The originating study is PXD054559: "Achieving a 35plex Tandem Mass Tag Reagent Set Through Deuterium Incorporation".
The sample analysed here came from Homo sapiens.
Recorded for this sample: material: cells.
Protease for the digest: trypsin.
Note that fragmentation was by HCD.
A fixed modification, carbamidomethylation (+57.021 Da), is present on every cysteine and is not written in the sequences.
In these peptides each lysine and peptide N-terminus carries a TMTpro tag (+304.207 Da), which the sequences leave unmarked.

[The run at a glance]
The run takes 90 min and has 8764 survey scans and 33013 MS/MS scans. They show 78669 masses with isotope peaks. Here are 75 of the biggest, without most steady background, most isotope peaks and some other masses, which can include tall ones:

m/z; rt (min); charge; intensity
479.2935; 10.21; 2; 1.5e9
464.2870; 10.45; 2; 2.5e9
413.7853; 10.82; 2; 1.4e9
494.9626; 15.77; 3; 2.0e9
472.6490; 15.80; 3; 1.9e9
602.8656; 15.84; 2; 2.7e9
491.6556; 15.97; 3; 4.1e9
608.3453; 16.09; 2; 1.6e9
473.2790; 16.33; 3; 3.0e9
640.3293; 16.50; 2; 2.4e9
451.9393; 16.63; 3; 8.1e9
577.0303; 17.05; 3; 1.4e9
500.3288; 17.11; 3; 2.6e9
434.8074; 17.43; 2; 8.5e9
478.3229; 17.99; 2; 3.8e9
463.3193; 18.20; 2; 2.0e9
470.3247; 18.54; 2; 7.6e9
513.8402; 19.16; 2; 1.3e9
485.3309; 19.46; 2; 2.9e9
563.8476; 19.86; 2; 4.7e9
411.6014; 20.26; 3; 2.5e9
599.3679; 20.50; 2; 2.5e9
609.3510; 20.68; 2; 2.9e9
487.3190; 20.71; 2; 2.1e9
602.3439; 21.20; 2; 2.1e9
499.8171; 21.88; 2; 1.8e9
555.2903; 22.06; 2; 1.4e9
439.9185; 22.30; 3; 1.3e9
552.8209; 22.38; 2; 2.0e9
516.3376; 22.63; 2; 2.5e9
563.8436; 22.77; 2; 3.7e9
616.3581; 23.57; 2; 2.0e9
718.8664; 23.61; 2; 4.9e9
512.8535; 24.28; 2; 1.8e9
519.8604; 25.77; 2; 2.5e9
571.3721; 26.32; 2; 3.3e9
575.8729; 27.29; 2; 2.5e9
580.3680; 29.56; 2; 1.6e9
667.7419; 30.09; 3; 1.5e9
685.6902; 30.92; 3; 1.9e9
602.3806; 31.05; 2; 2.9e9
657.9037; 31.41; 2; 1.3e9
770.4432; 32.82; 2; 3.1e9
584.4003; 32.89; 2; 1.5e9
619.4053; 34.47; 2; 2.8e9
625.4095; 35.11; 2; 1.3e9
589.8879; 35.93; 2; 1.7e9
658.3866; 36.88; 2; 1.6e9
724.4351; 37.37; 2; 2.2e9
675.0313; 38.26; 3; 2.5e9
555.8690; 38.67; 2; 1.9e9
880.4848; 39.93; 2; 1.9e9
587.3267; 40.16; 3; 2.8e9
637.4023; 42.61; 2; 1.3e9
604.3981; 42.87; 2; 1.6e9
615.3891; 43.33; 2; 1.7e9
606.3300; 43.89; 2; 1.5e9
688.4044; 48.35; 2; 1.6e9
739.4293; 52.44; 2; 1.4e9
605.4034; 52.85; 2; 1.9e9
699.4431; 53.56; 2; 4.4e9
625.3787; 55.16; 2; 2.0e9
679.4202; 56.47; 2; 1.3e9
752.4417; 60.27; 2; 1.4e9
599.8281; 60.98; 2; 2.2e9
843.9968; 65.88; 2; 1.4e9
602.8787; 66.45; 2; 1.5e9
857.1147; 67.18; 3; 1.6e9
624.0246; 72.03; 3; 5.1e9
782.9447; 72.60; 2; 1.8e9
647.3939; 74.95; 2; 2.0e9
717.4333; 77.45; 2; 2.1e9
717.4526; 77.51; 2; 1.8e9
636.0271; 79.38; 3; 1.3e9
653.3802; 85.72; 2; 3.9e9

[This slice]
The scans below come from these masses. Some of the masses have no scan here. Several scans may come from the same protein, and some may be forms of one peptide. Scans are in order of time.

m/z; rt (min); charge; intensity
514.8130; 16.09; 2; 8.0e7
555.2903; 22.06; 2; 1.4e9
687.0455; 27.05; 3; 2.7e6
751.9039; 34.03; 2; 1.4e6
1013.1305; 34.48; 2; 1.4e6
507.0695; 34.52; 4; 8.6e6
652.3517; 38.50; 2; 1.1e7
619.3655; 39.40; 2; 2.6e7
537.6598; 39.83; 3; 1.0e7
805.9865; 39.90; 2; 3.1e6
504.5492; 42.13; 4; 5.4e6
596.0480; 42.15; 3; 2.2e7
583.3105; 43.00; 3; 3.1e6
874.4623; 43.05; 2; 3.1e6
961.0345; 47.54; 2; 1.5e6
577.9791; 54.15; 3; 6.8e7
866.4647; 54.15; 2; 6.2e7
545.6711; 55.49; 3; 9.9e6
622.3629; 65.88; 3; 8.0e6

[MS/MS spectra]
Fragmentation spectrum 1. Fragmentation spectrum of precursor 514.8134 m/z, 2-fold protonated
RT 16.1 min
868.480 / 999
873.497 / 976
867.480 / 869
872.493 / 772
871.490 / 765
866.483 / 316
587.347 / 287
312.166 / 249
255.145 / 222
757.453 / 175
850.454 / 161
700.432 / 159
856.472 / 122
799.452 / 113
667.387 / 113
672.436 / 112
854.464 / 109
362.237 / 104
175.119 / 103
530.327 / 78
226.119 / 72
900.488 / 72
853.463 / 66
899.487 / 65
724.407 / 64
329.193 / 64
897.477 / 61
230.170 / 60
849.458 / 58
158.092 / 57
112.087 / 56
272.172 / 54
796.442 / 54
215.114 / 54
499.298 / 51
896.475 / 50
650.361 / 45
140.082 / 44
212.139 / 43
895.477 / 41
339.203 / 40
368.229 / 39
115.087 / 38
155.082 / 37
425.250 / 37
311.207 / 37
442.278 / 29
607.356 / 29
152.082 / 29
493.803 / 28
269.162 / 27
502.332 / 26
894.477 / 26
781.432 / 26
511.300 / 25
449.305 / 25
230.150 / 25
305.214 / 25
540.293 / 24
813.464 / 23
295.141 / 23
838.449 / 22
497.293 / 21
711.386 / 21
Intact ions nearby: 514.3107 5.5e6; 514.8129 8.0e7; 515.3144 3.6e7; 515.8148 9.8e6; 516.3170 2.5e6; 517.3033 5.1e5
What each peak is:
175.119 → y1 +R
272.172 → y2 +P
329.193 → y3 +G
442.278 → y4 +L
499.298 → y5 +G
667.387 → y7 +PA
362.237 → b1 +G
530.327 → b3 +PA
587.347 → b4 +G
700.432 → b5 +L
757.453 → b6 +G
158.092 → y1-NH3
255.145 → y2-NH3
312.166 → y3-NH3
425.250 → y4-NH3
650.361 → y7-NH3
502.332 → a3
672.436 → a5
226.119 → internal PAG
339.203 → internal PAGL
112.087 → imm. R-NH3
305.214 → whole tag
Ranked matches: {"GPAGLGPR": "99%"}
From: Eukaryotic translation initiation factor 4 gamma 1 (EIF4G1, Q04637)

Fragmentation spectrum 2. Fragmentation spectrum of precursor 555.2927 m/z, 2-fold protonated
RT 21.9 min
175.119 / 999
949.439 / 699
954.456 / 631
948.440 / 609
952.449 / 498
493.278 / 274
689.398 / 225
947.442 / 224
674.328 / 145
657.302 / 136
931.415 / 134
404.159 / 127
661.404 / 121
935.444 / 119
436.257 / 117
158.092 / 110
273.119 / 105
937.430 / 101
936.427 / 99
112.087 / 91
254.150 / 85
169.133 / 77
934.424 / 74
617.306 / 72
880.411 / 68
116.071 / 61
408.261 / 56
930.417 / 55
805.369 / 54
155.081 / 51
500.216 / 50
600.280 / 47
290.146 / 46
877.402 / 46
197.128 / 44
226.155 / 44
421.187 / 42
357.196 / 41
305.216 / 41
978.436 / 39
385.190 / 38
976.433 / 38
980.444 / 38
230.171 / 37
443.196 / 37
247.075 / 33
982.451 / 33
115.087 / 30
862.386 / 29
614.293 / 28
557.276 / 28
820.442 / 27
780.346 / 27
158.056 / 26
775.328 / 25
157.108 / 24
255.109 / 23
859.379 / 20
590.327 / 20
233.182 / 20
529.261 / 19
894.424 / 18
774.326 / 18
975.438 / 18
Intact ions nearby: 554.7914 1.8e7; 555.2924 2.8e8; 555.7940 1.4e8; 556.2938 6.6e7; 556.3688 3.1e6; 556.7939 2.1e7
What each peak is:
175.119 → y1 +R
290.146 → y2 +D
421.187 → y3 +M
617.306 → y5 +PV
674.328 → y6 +G
436.257 → b1 +M
493.278 → b2 +G
590.327 → b3 +P
689.398 → b4 +V
820.442 → b5 +M
157.108 → y1-H2O
158.092 → y1-NH3
273.119 → y2-NH3
404.159 → y3-NH3
600.280 → y5-NH3
657.302 → y6-NH3
408.261 → a1
661.404 → a4
254.150 → internal GPV
385.190 → internal GPVM
443.196 → internal PVMD
112.087 → imm. R-NH3
305.216 → whole tag
Ranked matches: {"MGPVMDR": "99%"}
From: Heterogeneous nuclear ribonucleoprotein M (HNRNPM, P52272)

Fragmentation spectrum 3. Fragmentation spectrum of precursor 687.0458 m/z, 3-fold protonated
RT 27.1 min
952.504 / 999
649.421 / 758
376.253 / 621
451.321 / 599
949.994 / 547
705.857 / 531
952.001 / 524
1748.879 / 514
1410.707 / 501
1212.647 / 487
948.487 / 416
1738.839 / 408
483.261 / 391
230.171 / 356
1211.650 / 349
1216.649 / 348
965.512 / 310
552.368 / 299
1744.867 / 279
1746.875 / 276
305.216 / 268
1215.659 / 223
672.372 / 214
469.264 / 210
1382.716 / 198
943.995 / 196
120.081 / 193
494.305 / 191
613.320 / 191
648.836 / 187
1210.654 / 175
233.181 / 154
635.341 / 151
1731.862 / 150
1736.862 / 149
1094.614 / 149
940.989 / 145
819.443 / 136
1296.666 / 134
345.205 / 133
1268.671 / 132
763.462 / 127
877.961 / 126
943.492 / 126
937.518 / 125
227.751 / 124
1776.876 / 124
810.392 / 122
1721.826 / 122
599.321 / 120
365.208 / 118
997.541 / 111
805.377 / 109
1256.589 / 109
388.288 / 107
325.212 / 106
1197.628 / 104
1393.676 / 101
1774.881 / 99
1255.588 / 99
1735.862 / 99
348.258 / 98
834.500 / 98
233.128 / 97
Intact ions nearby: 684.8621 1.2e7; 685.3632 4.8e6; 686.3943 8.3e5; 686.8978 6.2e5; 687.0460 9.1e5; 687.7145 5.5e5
What each peak is:
451.321 → y1 +K
552.368 → y2 +T
649.421 → y3 +P
325.212 → y3(2+)
763.462 → y4 +N
834.500 → y5 +A
1094.614 → y7 +PY
345.205 → b4(2+)
965.512 → b6 +FE
483.261 → b6(2+)
613.320 → b8(2+) +PY
1296.666 → b9 +A
648.836 → b9(2+)
1410.707 → b10 +N
705.857 → b10(2+)
672.372 → b4-NH3
819.443 → b5-NH3
948.487 → b6-NH3
1393.676 → b10-NH3
937.518 → a6
1268.671 → a9
1382.716 → a10
120.081 → imm. F
305.216 → whole tag
Ranked matches: {"GGNRFEPYANPTK": "99%"}
From: Heterogeneous nuclear ribonucleoprotein M (HNRNPM, P52272)

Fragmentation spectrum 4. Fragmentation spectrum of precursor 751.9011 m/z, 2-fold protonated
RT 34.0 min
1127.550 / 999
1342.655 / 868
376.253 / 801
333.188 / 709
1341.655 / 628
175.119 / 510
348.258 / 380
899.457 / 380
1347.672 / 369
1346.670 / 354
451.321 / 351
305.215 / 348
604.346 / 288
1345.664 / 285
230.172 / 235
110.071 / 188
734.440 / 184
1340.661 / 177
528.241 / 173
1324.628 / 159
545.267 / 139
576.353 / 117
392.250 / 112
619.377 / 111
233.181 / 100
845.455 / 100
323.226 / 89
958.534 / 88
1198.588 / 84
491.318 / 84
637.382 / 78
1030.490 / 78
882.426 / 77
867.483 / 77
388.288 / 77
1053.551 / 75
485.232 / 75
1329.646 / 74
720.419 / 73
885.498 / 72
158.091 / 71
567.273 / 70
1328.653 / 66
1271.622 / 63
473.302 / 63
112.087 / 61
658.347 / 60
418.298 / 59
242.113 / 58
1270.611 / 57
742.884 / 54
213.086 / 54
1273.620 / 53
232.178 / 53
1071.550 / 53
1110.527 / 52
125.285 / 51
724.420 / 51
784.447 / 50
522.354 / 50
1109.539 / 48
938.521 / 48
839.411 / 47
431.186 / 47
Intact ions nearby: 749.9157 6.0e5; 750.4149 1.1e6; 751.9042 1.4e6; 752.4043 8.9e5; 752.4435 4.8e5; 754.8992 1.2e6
What each peak is:
175.119 → y1 +R
333.188 → y3 +SA
545.267 → y5 +PD
658.347 → y6 +L
899.457 → y9 +PGS
1030.490 → y10 +M
1127.550 → y11 +P
376.253 → b1 +A
473.302 → b2 +P
604.346 → b3 +M
845.455 → b6 +PGS
958.534 → b7 +L
158.091 → y1-NH3
431.186 → y4-NH3
528.241 → y5-NH3
882.426 → y9-NH3
1109.539 → y11-H2O
1110.527 → y11-NH3
348.258 → a1
576.353 → a3
213.086 → internal PD
242.113 → internal PGS
567.273 → internal PGSLPD
112.087 → imm. R-NH3
305.215 → whole tag
Ranked matches: {"APMPGSLPDSAR": "99%"}
From: KAT8 regulatory NSL complex subunit 1 (KANSL1, Q7Z3B3)

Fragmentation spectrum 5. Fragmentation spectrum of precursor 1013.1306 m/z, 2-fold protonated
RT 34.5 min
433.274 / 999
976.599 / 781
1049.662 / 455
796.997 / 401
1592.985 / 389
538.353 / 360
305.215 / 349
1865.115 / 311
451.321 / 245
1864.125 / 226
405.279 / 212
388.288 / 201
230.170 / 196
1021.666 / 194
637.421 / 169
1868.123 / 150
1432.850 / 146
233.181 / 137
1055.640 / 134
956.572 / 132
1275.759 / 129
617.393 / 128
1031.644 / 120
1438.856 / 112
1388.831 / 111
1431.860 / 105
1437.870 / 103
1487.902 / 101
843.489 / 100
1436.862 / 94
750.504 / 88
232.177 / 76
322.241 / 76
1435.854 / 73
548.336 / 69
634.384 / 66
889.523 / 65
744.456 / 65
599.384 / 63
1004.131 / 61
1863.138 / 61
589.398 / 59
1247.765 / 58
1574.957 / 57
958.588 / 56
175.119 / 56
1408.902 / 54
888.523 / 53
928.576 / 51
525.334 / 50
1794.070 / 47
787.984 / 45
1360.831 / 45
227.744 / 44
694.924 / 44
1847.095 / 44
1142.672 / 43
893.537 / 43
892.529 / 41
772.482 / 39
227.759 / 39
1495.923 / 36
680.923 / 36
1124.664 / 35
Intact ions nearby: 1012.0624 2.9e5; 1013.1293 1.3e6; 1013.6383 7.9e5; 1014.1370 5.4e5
What each peak is:
451.321 → y1 +K
538.353 → y2 +S
637.421 → y3 +V
750.504 → y4 +I
976.599 → y6 +PE
1408.902 → y7 +K
1495.923 → y8 +S
1592.985 → y9 +P
796.997 → y9(2+)
433.274 → b1 +Q
1049.662 → b4 +PSK
1275.759 → b6 +PE
1388.831 → b7 +I
694.924 → b7(2+)
1487.902 → b8 +V
744.456 → b8(2+)
1574.957 → b9 +S
958.588 → y6-H2O
1031.644 → b4-H2O
405.279 → a1
1021.666 → a4
1247.765 → a6
1004.131 → precursor-H2O(2+)
599.384 → internal PSK-H2O
617.393 → internal PSK
843.489 → internal PSKPE
956.572 → internal PSKPEI
305.215 → whole tag
Ranked matches: {"QPSKPEIVSK": "99%"}
From: CD166 antigen (ALCAM, Q13740)

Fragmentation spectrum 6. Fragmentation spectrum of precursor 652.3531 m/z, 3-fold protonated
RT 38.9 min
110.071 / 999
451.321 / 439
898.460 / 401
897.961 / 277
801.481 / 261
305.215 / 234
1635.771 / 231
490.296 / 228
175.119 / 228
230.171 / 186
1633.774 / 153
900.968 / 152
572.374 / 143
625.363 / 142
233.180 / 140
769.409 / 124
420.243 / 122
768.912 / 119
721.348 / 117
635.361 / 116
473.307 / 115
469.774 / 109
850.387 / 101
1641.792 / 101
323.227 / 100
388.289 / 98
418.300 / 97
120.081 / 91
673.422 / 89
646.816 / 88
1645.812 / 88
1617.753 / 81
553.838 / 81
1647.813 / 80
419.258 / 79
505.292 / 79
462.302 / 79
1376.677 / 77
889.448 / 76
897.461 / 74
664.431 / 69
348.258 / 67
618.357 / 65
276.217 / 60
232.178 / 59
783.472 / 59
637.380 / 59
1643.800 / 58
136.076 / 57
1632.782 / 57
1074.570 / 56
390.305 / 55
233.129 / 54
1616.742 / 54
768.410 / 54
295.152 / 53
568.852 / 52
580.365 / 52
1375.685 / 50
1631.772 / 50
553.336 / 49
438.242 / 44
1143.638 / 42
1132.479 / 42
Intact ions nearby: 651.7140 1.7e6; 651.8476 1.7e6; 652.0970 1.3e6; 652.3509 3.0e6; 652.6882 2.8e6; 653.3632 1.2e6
What each peak is:
451.321 → y1 +K
664.431 → y3 +NV
553.336 → y7(2+)
768.410 → y10(2+) +WDE
420.243 → b1 +D
721.348 → b3 +WD
850.387 → b4 +E
305.215 → whole tag
Ranked matches: {"DWDEIRGDNVK": "90%"}
From: Tyrosine-protein kinase Yes (YES1, P07947)

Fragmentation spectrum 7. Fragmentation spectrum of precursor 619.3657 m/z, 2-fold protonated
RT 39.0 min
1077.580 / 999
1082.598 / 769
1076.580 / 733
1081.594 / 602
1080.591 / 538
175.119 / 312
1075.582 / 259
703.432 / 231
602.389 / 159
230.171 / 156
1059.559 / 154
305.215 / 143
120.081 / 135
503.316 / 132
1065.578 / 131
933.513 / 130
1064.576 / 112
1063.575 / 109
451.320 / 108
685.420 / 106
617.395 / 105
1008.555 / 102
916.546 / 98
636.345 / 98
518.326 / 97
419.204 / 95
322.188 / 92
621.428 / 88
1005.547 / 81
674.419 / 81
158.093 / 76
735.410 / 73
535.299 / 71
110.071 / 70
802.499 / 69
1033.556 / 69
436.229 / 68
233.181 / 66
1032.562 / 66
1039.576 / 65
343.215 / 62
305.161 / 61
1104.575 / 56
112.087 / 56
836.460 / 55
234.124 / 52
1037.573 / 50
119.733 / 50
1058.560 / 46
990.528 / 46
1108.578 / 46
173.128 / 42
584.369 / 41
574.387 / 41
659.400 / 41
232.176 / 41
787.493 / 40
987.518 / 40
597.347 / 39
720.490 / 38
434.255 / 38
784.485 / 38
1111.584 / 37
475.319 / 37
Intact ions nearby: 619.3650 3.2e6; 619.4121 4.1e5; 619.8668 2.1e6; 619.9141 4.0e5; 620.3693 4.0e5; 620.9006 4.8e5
What each peak is:
175.119 → y1 +R
322.188 → y2 +F
436.229 → y3 +N
535.299 → y4 +V
636.345 → y5 +T
735.410 → y6 +V
836.460 → y7 +T
503.316 → b2 +PT
602.389 → b3 +V
703.432 → b4 +T
802.499 → b5 +V
916.546 → b6 +N
158.093 → y1-NH3
305.161 → y2-NH3
419.204 → y3-NH3
584.369 → b3-H2O
685.420 → b4-H2O
784.485 → b5-H2O
475.319 → a2
574.387 → a3
112.087 → imm. R-NH3
120.081 → imm. F
305.215 → whole tag
Ranked matches: {"PTVTVNFR": "99%"}
From: Eukaryotic translation initiation factor 4 gamma 1 (EIF4G1, Q04637)

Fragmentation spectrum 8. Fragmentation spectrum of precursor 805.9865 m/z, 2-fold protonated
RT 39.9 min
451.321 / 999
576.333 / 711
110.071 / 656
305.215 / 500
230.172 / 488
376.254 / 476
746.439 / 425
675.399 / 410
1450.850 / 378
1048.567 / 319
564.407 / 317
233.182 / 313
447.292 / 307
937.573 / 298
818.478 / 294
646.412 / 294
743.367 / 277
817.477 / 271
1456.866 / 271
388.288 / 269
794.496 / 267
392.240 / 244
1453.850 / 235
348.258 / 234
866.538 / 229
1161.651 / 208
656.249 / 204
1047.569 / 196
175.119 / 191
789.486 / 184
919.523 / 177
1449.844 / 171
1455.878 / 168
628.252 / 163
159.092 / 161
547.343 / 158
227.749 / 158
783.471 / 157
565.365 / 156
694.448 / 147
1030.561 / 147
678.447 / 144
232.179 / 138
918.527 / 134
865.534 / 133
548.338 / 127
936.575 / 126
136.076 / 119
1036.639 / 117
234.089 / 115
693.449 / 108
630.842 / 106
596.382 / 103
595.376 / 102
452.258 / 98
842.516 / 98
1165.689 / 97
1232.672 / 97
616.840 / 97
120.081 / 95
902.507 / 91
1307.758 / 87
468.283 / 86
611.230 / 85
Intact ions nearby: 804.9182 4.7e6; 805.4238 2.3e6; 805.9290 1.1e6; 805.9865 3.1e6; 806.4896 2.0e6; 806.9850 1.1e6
What each peak is:
451.321 → y1 +K
564.407 → y2 +I
693.449 → y3 +E
794.496 → y4 +T
865.534 → y5 +A
936.575 → y6 +A
376.254 → b1 +A
447.292 → b2 +A
576.333 → b3 +E
675.399 → b4 +V
746.439 → b5 +A
817.477 → b6 +A
918.527 → b7 +T
1047.569 → b8 +E
348.258 → a1
548.338 → a3
789.486 → a6
305.215 → whole tag
Ranked matches: {"AAEVAATEIK": "99%"}
From: Heterogeneous nuclear ribonucleoprotein M (HNRNPM, P52272)

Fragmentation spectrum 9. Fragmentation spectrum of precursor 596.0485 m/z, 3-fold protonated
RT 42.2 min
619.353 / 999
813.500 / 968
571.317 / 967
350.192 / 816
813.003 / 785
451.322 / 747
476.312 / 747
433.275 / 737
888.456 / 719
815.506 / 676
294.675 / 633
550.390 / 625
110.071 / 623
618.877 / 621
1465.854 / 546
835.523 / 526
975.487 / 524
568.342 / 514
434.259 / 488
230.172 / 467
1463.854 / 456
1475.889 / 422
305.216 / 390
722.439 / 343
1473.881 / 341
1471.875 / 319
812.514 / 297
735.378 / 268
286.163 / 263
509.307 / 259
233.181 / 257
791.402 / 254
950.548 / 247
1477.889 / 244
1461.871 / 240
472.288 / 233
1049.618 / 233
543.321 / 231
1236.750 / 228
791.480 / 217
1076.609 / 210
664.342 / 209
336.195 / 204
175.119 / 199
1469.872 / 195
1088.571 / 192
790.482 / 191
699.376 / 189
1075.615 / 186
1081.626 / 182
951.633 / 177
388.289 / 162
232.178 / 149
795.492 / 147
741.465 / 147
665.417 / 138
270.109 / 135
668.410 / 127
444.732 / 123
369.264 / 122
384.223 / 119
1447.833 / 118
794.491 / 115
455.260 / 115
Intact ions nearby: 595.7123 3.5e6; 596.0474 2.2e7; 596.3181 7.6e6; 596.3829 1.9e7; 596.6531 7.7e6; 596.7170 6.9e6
What each peak is:
451.322 → y1 +K
550.390 → y2 +V
665.417 → y3 +D
722.439 → y4 +G
835.523 → y5 +L
950.548 → y6 +D
1049.618 → y7 +V
369.264 → b1(2+) +K
476.312 → b3(2+) +VD
1236.750 → b6 +LGD
618.877 → b6(2+)
668.410 → b7(2+) +V
305.216 → whole tag
Ranked matches: {"KVDLGDVK": "99%"}
From: F-box only protein 30 (FBXO30, Q8TB52)

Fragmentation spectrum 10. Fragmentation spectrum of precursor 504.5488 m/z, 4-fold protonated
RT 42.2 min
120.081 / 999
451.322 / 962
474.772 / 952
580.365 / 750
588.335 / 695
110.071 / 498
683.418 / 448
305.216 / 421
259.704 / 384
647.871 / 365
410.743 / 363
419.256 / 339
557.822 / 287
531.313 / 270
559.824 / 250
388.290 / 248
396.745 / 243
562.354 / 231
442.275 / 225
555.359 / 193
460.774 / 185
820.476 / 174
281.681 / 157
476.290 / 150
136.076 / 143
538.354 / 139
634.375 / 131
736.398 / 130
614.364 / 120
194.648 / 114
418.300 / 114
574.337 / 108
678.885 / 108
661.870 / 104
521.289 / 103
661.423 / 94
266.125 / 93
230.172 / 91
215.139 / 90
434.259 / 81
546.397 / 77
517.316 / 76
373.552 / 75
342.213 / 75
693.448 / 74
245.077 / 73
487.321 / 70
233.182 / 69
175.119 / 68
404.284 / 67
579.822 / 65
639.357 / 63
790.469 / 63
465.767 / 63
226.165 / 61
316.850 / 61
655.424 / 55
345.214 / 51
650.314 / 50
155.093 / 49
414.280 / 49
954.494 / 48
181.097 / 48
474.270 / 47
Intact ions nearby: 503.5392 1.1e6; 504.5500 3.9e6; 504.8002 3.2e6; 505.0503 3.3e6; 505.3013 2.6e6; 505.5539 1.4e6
What each peak is:
451.322 → y1 +K
226.165 → y1(2+)
580.365 → y2 +E
693.448 → y3 +L
442.275 → b1 +H
555.359 → b2 +I
683.418 → b3 +Q
342.213 → b3(2+)
820.476 → b4 +H
410.743 → b4(2+)
474.772 → b5(2+) +Q
316.850 → b5(3+)
531.313 → b6(2+) +L
559.824 → b7(2+) +G
373.552 → b7(3+)
588.335 → b8(2+) +G
661.870 → b9(2+) +F
562.354 → y2-H2O
281.681 → y2-H2O(2+)
465.767 → b5-H2O(2+)
579.822 → b8-NH3(2+)
414.280 → a1
655.424 → a3
266.125 → internal QH
110.071 → imm. H
120.081 → imm. F
305.216 → whole tag
Ranked matches: {"HIQHQLGGFLEK": "99%"}
From: KAT8 regulatory NSL complex subunit 1 (KANSL1, Q7Z3B3)

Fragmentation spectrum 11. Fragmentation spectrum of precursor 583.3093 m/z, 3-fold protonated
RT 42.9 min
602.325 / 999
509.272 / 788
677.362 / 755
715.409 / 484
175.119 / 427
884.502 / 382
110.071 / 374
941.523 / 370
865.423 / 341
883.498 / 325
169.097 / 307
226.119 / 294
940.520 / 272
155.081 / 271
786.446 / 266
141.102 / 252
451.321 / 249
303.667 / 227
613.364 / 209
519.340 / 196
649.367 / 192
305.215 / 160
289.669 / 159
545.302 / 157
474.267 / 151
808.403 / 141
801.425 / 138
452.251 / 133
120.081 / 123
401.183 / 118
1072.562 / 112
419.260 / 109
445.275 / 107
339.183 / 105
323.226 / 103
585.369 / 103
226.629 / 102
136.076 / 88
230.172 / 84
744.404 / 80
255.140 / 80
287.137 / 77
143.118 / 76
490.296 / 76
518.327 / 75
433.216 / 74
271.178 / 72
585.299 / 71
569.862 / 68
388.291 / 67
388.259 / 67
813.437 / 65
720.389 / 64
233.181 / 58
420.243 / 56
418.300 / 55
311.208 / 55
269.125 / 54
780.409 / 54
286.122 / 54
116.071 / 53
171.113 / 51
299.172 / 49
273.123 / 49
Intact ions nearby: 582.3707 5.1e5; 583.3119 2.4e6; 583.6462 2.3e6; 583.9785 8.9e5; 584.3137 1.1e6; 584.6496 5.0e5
What each peak is:
175.119 → y1 +R
474.267 → y4 +GIE
545.302 → y5 +A
602.325 → y6 +G
715.409 → y7 +L
786.446 → y8 +A
883.498 → y9 +P
940.520 → y10 +G
452.251 → b1 +M(+15.99)
509.272 → b2 +G
677.362 → b4 +PA
808.403 → b5 +M
865.423 → b6 +G
287.137 → y2-NH3
585.299 → y6-NH3
445.275 → b2-CH4SO
613.364 → b4-CH4SO
744.404 → b5-CH4SO
801.425 → b6-CH4SO
649.367 → a4
780.409 → a5
141.102 → internal PA-CO
143.118 → internal LG-CO
155.081 → internal GP
169.097 → internal PA
171.113 → internal LG
226.119 → internal GPA
286.122 → internal MGP
299.172 → internal LGAG
305.215 → whole tag
Ranked matches: {"M(+15.99)GPAMGPALGAGIER": "99%"}
From: Heterogeneous nuclear ribonucleoprotein M (HNRNPM, P52272)

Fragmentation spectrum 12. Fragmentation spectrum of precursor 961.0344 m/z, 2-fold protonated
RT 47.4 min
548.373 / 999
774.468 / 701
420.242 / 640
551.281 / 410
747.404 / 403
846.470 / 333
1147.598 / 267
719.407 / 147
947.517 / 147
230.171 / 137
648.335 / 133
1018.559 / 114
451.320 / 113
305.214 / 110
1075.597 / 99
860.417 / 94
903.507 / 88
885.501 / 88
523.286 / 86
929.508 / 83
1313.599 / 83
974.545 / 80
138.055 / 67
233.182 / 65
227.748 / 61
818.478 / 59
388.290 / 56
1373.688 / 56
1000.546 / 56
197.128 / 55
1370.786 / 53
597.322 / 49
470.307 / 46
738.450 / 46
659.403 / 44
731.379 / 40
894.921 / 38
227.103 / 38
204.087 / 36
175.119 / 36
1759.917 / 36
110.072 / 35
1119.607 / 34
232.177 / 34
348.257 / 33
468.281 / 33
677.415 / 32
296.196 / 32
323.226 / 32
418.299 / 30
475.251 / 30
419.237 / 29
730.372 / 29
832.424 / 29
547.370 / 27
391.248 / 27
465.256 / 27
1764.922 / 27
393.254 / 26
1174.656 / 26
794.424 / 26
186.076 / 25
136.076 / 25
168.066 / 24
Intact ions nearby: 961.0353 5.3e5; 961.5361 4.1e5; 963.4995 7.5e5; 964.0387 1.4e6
What each peak is:
451.320 → y1 +K
548.373 → y2 +P
677.415 → y3 +E
774.468 → y4 +P
903.507 → y5 +E
974.545 → y6 +A
1075.597 → y7 +T
1174.656 → y8 +V
1370.786 → y10 +PV
420.242 → b1 +D
551.281 → b2 +M
648.335 → b3 +P
747.404 → b4 +V
846.470 → b5 +V
947.517 → b6 +T
1018.559 → b7 +A
1147.598 → b8 +E
1373.688 → b10 +PE
659.403 → y3-H2O
885.501 → y5-H2O
929.508 → b6-H2O
1000.546 → b7-H2O
523.286 → a2
719.407 → a4
818.478 → a5
1119.607 → a8
197.128 → internal PV
227.103 → internal EP
296.196 → internal PVV
468.281 → internal PVVTA
597.322 → internal PVVTAE
305.214 → whole tag
Ranked matches: {"DMPVVTAEPEPK": "99%"}
From: NK-tumor recognition protein (NKTR, P30414)

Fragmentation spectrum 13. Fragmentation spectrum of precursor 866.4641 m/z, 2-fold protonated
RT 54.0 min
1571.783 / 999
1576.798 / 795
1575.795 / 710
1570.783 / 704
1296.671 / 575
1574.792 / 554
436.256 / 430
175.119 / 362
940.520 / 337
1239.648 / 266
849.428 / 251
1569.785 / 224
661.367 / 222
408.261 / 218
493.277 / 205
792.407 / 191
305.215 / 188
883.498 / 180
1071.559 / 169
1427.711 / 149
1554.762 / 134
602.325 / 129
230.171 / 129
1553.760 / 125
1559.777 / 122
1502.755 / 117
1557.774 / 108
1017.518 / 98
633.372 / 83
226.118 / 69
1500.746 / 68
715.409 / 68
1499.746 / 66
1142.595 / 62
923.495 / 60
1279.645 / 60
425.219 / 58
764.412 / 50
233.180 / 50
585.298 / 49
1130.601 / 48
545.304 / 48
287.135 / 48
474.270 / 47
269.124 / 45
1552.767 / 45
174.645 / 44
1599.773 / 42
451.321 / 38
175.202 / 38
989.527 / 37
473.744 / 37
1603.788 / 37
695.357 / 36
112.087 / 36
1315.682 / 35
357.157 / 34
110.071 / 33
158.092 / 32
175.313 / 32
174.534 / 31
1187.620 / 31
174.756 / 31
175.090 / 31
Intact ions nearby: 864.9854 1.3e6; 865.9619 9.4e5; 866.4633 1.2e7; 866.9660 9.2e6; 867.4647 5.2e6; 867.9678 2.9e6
Relative to scan 11, the neutral mass is about 15.99 Da lighter. The peaks in common include that scan's y1, y4, y5, y6, y7, y9 and y10. Shifted by that mass: that scan's b1 to 436.256, b2 to 493.277, b4 to 661.367, b5 to 792.407, b6 to 849.428.
What each peak is:
175.119 → y1 +R
474.270 → y4 +GIE
545.304 → y5 +A
602.325 → y6 +G
715.409 → y7 +L
883.498 → y9 +PA
940.520 → y10 +G
1071.559 → y11 +M
1142.595 → y12 +A
1239.648 → y13 +P
1296.671 → y14 +G
436.256 → b1 +M
493.277 → b2 +G
661.367 → b4 +PA
792.407 → b5 +M
849.428 → b6 +G
1017.518 → b8 +PA
1130.601 → b9 +L
1187.620 → b10 +G
1315.682 → b12 +AG
158.092 → y1-NH3
287.135 → y2-NH3
585.298 → y6-NH3
923.495 → y10-NH3
1279.645 → y14-NH3
408.261 → a1
633.372 → a4
764.412 → a5
989.527 → a8
226.118 → internal GPA
357.157 → internal GPAM
112.087 → imm. R-NH3
305.215 → whole tag
Ranked matches: {"MGPAMGPALGAGIER": "99%"}
From: Heterogeneous nuclear ribonucleoprotein M (HNRNPM, P52272)

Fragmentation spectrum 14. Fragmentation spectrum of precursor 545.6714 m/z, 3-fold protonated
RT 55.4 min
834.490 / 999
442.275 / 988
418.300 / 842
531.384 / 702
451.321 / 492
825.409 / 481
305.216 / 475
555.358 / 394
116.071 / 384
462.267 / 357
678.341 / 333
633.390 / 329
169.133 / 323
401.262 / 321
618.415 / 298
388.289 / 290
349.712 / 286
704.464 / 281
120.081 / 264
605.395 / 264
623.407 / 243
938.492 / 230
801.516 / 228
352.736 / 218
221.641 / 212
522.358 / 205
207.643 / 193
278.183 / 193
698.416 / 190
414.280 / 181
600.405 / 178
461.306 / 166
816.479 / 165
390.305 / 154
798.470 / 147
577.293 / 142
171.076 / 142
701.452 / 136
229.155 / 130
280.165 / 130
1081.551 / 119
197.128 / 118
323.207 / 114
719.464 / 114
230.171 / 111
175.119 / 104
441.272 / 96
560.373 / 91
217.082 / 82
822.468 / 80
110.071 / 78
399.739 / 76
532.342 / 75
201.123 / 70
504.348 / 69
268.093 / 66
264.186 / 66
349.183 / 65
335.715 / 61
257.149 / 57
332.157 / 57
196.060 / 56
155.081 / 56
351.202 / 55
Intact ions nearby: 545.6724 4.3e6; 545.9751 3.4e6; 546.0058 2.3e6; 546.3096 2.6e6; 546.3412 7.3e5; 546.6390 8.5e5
What each peak is:
451.321 → y1 +K
522.358 → y2 +A
605.395 → y3 +T(-18.01)
704.464 → y4 +V
352.736 → y4(2+)
801.516 → y5 +P
401.262 → y5(2+)
418.300 → b1 +L
531.384 → b2 +L
618.415 → b3 +S
719.464 → b4 +T
834.490 → b5 +D
504.348 → y2-H2O
600.405 → b3-H2O
701.452 → b4-H2O
816.479 → b5-H2O
390.305 → a1
280.165 → internal PVT(-18.01)
351.202 → internal PVT(-18.01)A
305.216 → whole tag
Ranked matches: {"LLSTDPVT(-18.01)AK": "80%"}
From: AP-2 complex subunit beta (AP2B1, P63010), if the peptide is right

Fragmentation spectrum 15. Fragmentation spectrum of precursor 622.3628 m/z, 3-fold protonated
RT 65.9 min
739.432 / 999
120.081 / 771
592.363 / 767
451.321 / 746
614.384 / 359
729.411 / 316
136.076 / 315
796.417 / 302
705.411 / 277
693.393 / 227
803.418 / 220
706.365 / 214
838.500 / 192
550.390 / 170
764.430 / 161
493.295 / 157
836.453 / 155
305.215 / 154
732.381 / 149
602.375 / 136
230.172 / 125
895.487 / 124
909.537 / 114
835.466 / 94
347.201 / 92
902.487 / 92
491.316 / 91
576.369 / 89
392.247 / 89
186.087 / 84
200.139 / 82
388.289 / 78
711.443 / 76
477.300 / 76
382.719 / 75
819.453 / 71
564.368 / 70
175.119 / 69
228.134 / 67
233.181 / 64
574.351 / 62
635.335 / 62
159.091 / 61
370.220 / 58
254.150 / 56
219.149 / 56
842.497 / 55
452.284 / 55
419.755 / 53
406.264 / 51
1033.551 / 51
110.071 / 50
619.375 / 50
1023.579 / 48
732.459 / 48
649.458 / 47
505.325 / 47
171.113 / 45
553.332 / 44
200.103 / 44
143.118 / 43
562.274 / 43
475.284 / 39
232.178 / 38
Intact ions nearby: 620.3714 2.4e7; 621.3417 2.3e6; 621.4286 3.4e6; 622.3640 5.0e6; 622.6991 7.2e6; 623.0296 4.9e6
What each peak is:
451.321 → y1 +K
614.384 → y2 +Y
729.411 → y3 +D
842.497 → y4 +L
392.247 → b1 +S
493.295 → b2 +T
592.363 → b3 +V
739.432 → b4 +F
838.500 → b5 +V
909.537 → b6 +A
1023.579 → b7 +N
475.284 → b2-H2O
574.351 → b3-H2O
564.368 → a3
143.118 → internal VA-CO
171.113 → internal VA
186.087 → internal AN
200.139 → internal NL-CO
228.134 → internal NL
120.081 → imm. F
136.076 → imm. Y
305.215 → whole tag
Ranked matches: {"STVFVANLDYK": "99%"}
From: Heterogeneous nuclear ribonucleoprotein M (HNRNPM, P52272)

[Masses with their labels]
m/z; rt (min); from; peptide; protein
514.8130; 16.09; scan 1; GPAGLGPR; EIF4G1
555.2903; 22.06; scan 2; MGPVMDR; HNRNPM
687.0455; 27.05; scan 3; GGNRFEPYANPTK; HNRNPM
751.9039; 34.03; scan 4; APMPGSLPDSAR; KANSL1
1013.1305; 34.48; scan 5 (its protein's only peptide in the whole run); QPSKPEIVSK; ALCAM (rests on one peptide)
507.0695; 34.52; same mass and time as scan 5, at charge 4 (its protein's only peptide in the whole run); QPSKPEIVSK; ALCAM (rests on one peptide)
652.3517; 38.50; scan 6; DWDEIRGDNVK; YES1
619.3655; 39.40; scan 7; PTVTVNFR; EIF4G1
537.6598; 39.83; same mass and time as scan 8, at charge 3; AAEVAATEIK; HNRNPM
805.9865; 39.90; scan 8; AAEVAATEIK; HNRNPM
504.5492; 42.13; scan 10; HIQHQLGGFLEK; KANSL1
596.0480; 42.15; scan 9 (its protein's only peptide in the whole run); KVDLGDVK; FBXO30 (rests on one peptide)
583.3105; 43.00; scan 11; M(+15.99)GPAMGPALGAGIER; HNRNPM
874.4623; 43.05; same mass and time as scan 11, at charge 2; M(+15.99)GPAMGPALGAGIER; HNRNPM
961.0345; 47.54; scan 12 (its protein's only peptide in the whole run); DMPVVTAEPEPK; NKTR (rests on one peptide)
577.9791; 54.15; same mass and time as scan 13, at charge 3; MGPAMGPALGAGIER; HNRNPM
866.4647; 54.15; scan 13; MGPAMGPALGAGIER; HNRNPM
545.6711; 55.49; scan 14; LLSTDPVT(-18.01)AK (uncertain); AP2B1, if the peptide is right
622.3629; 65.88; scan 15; STVFVANLDYK; HNRNPM

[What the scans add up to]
- Scans 1 and 7: 2 peptides of Eukaryotic translation initiation factor 4 gamma 1 (EIF4G1, Q04637). These scans cover residues 695-702 and 833-840 of its 1599 residues.
- Scans 2, 3, 8, 11, 13 and 15: 5 peptides of Heterogeneous nuclear ribonucleoprotein M (HNRNPM, P52272). These scans cover residues 8-17, 57-69, 204-214, 544-550 and 592-606 of its 730 residues.
- Scans 4 and 10: 2 peptides of KAT8 regulatory NSL complex subunit 1 (KANSL1, Q7Z3B3). These scans cover residues 316-327 and 709-720 of its 1105 residues.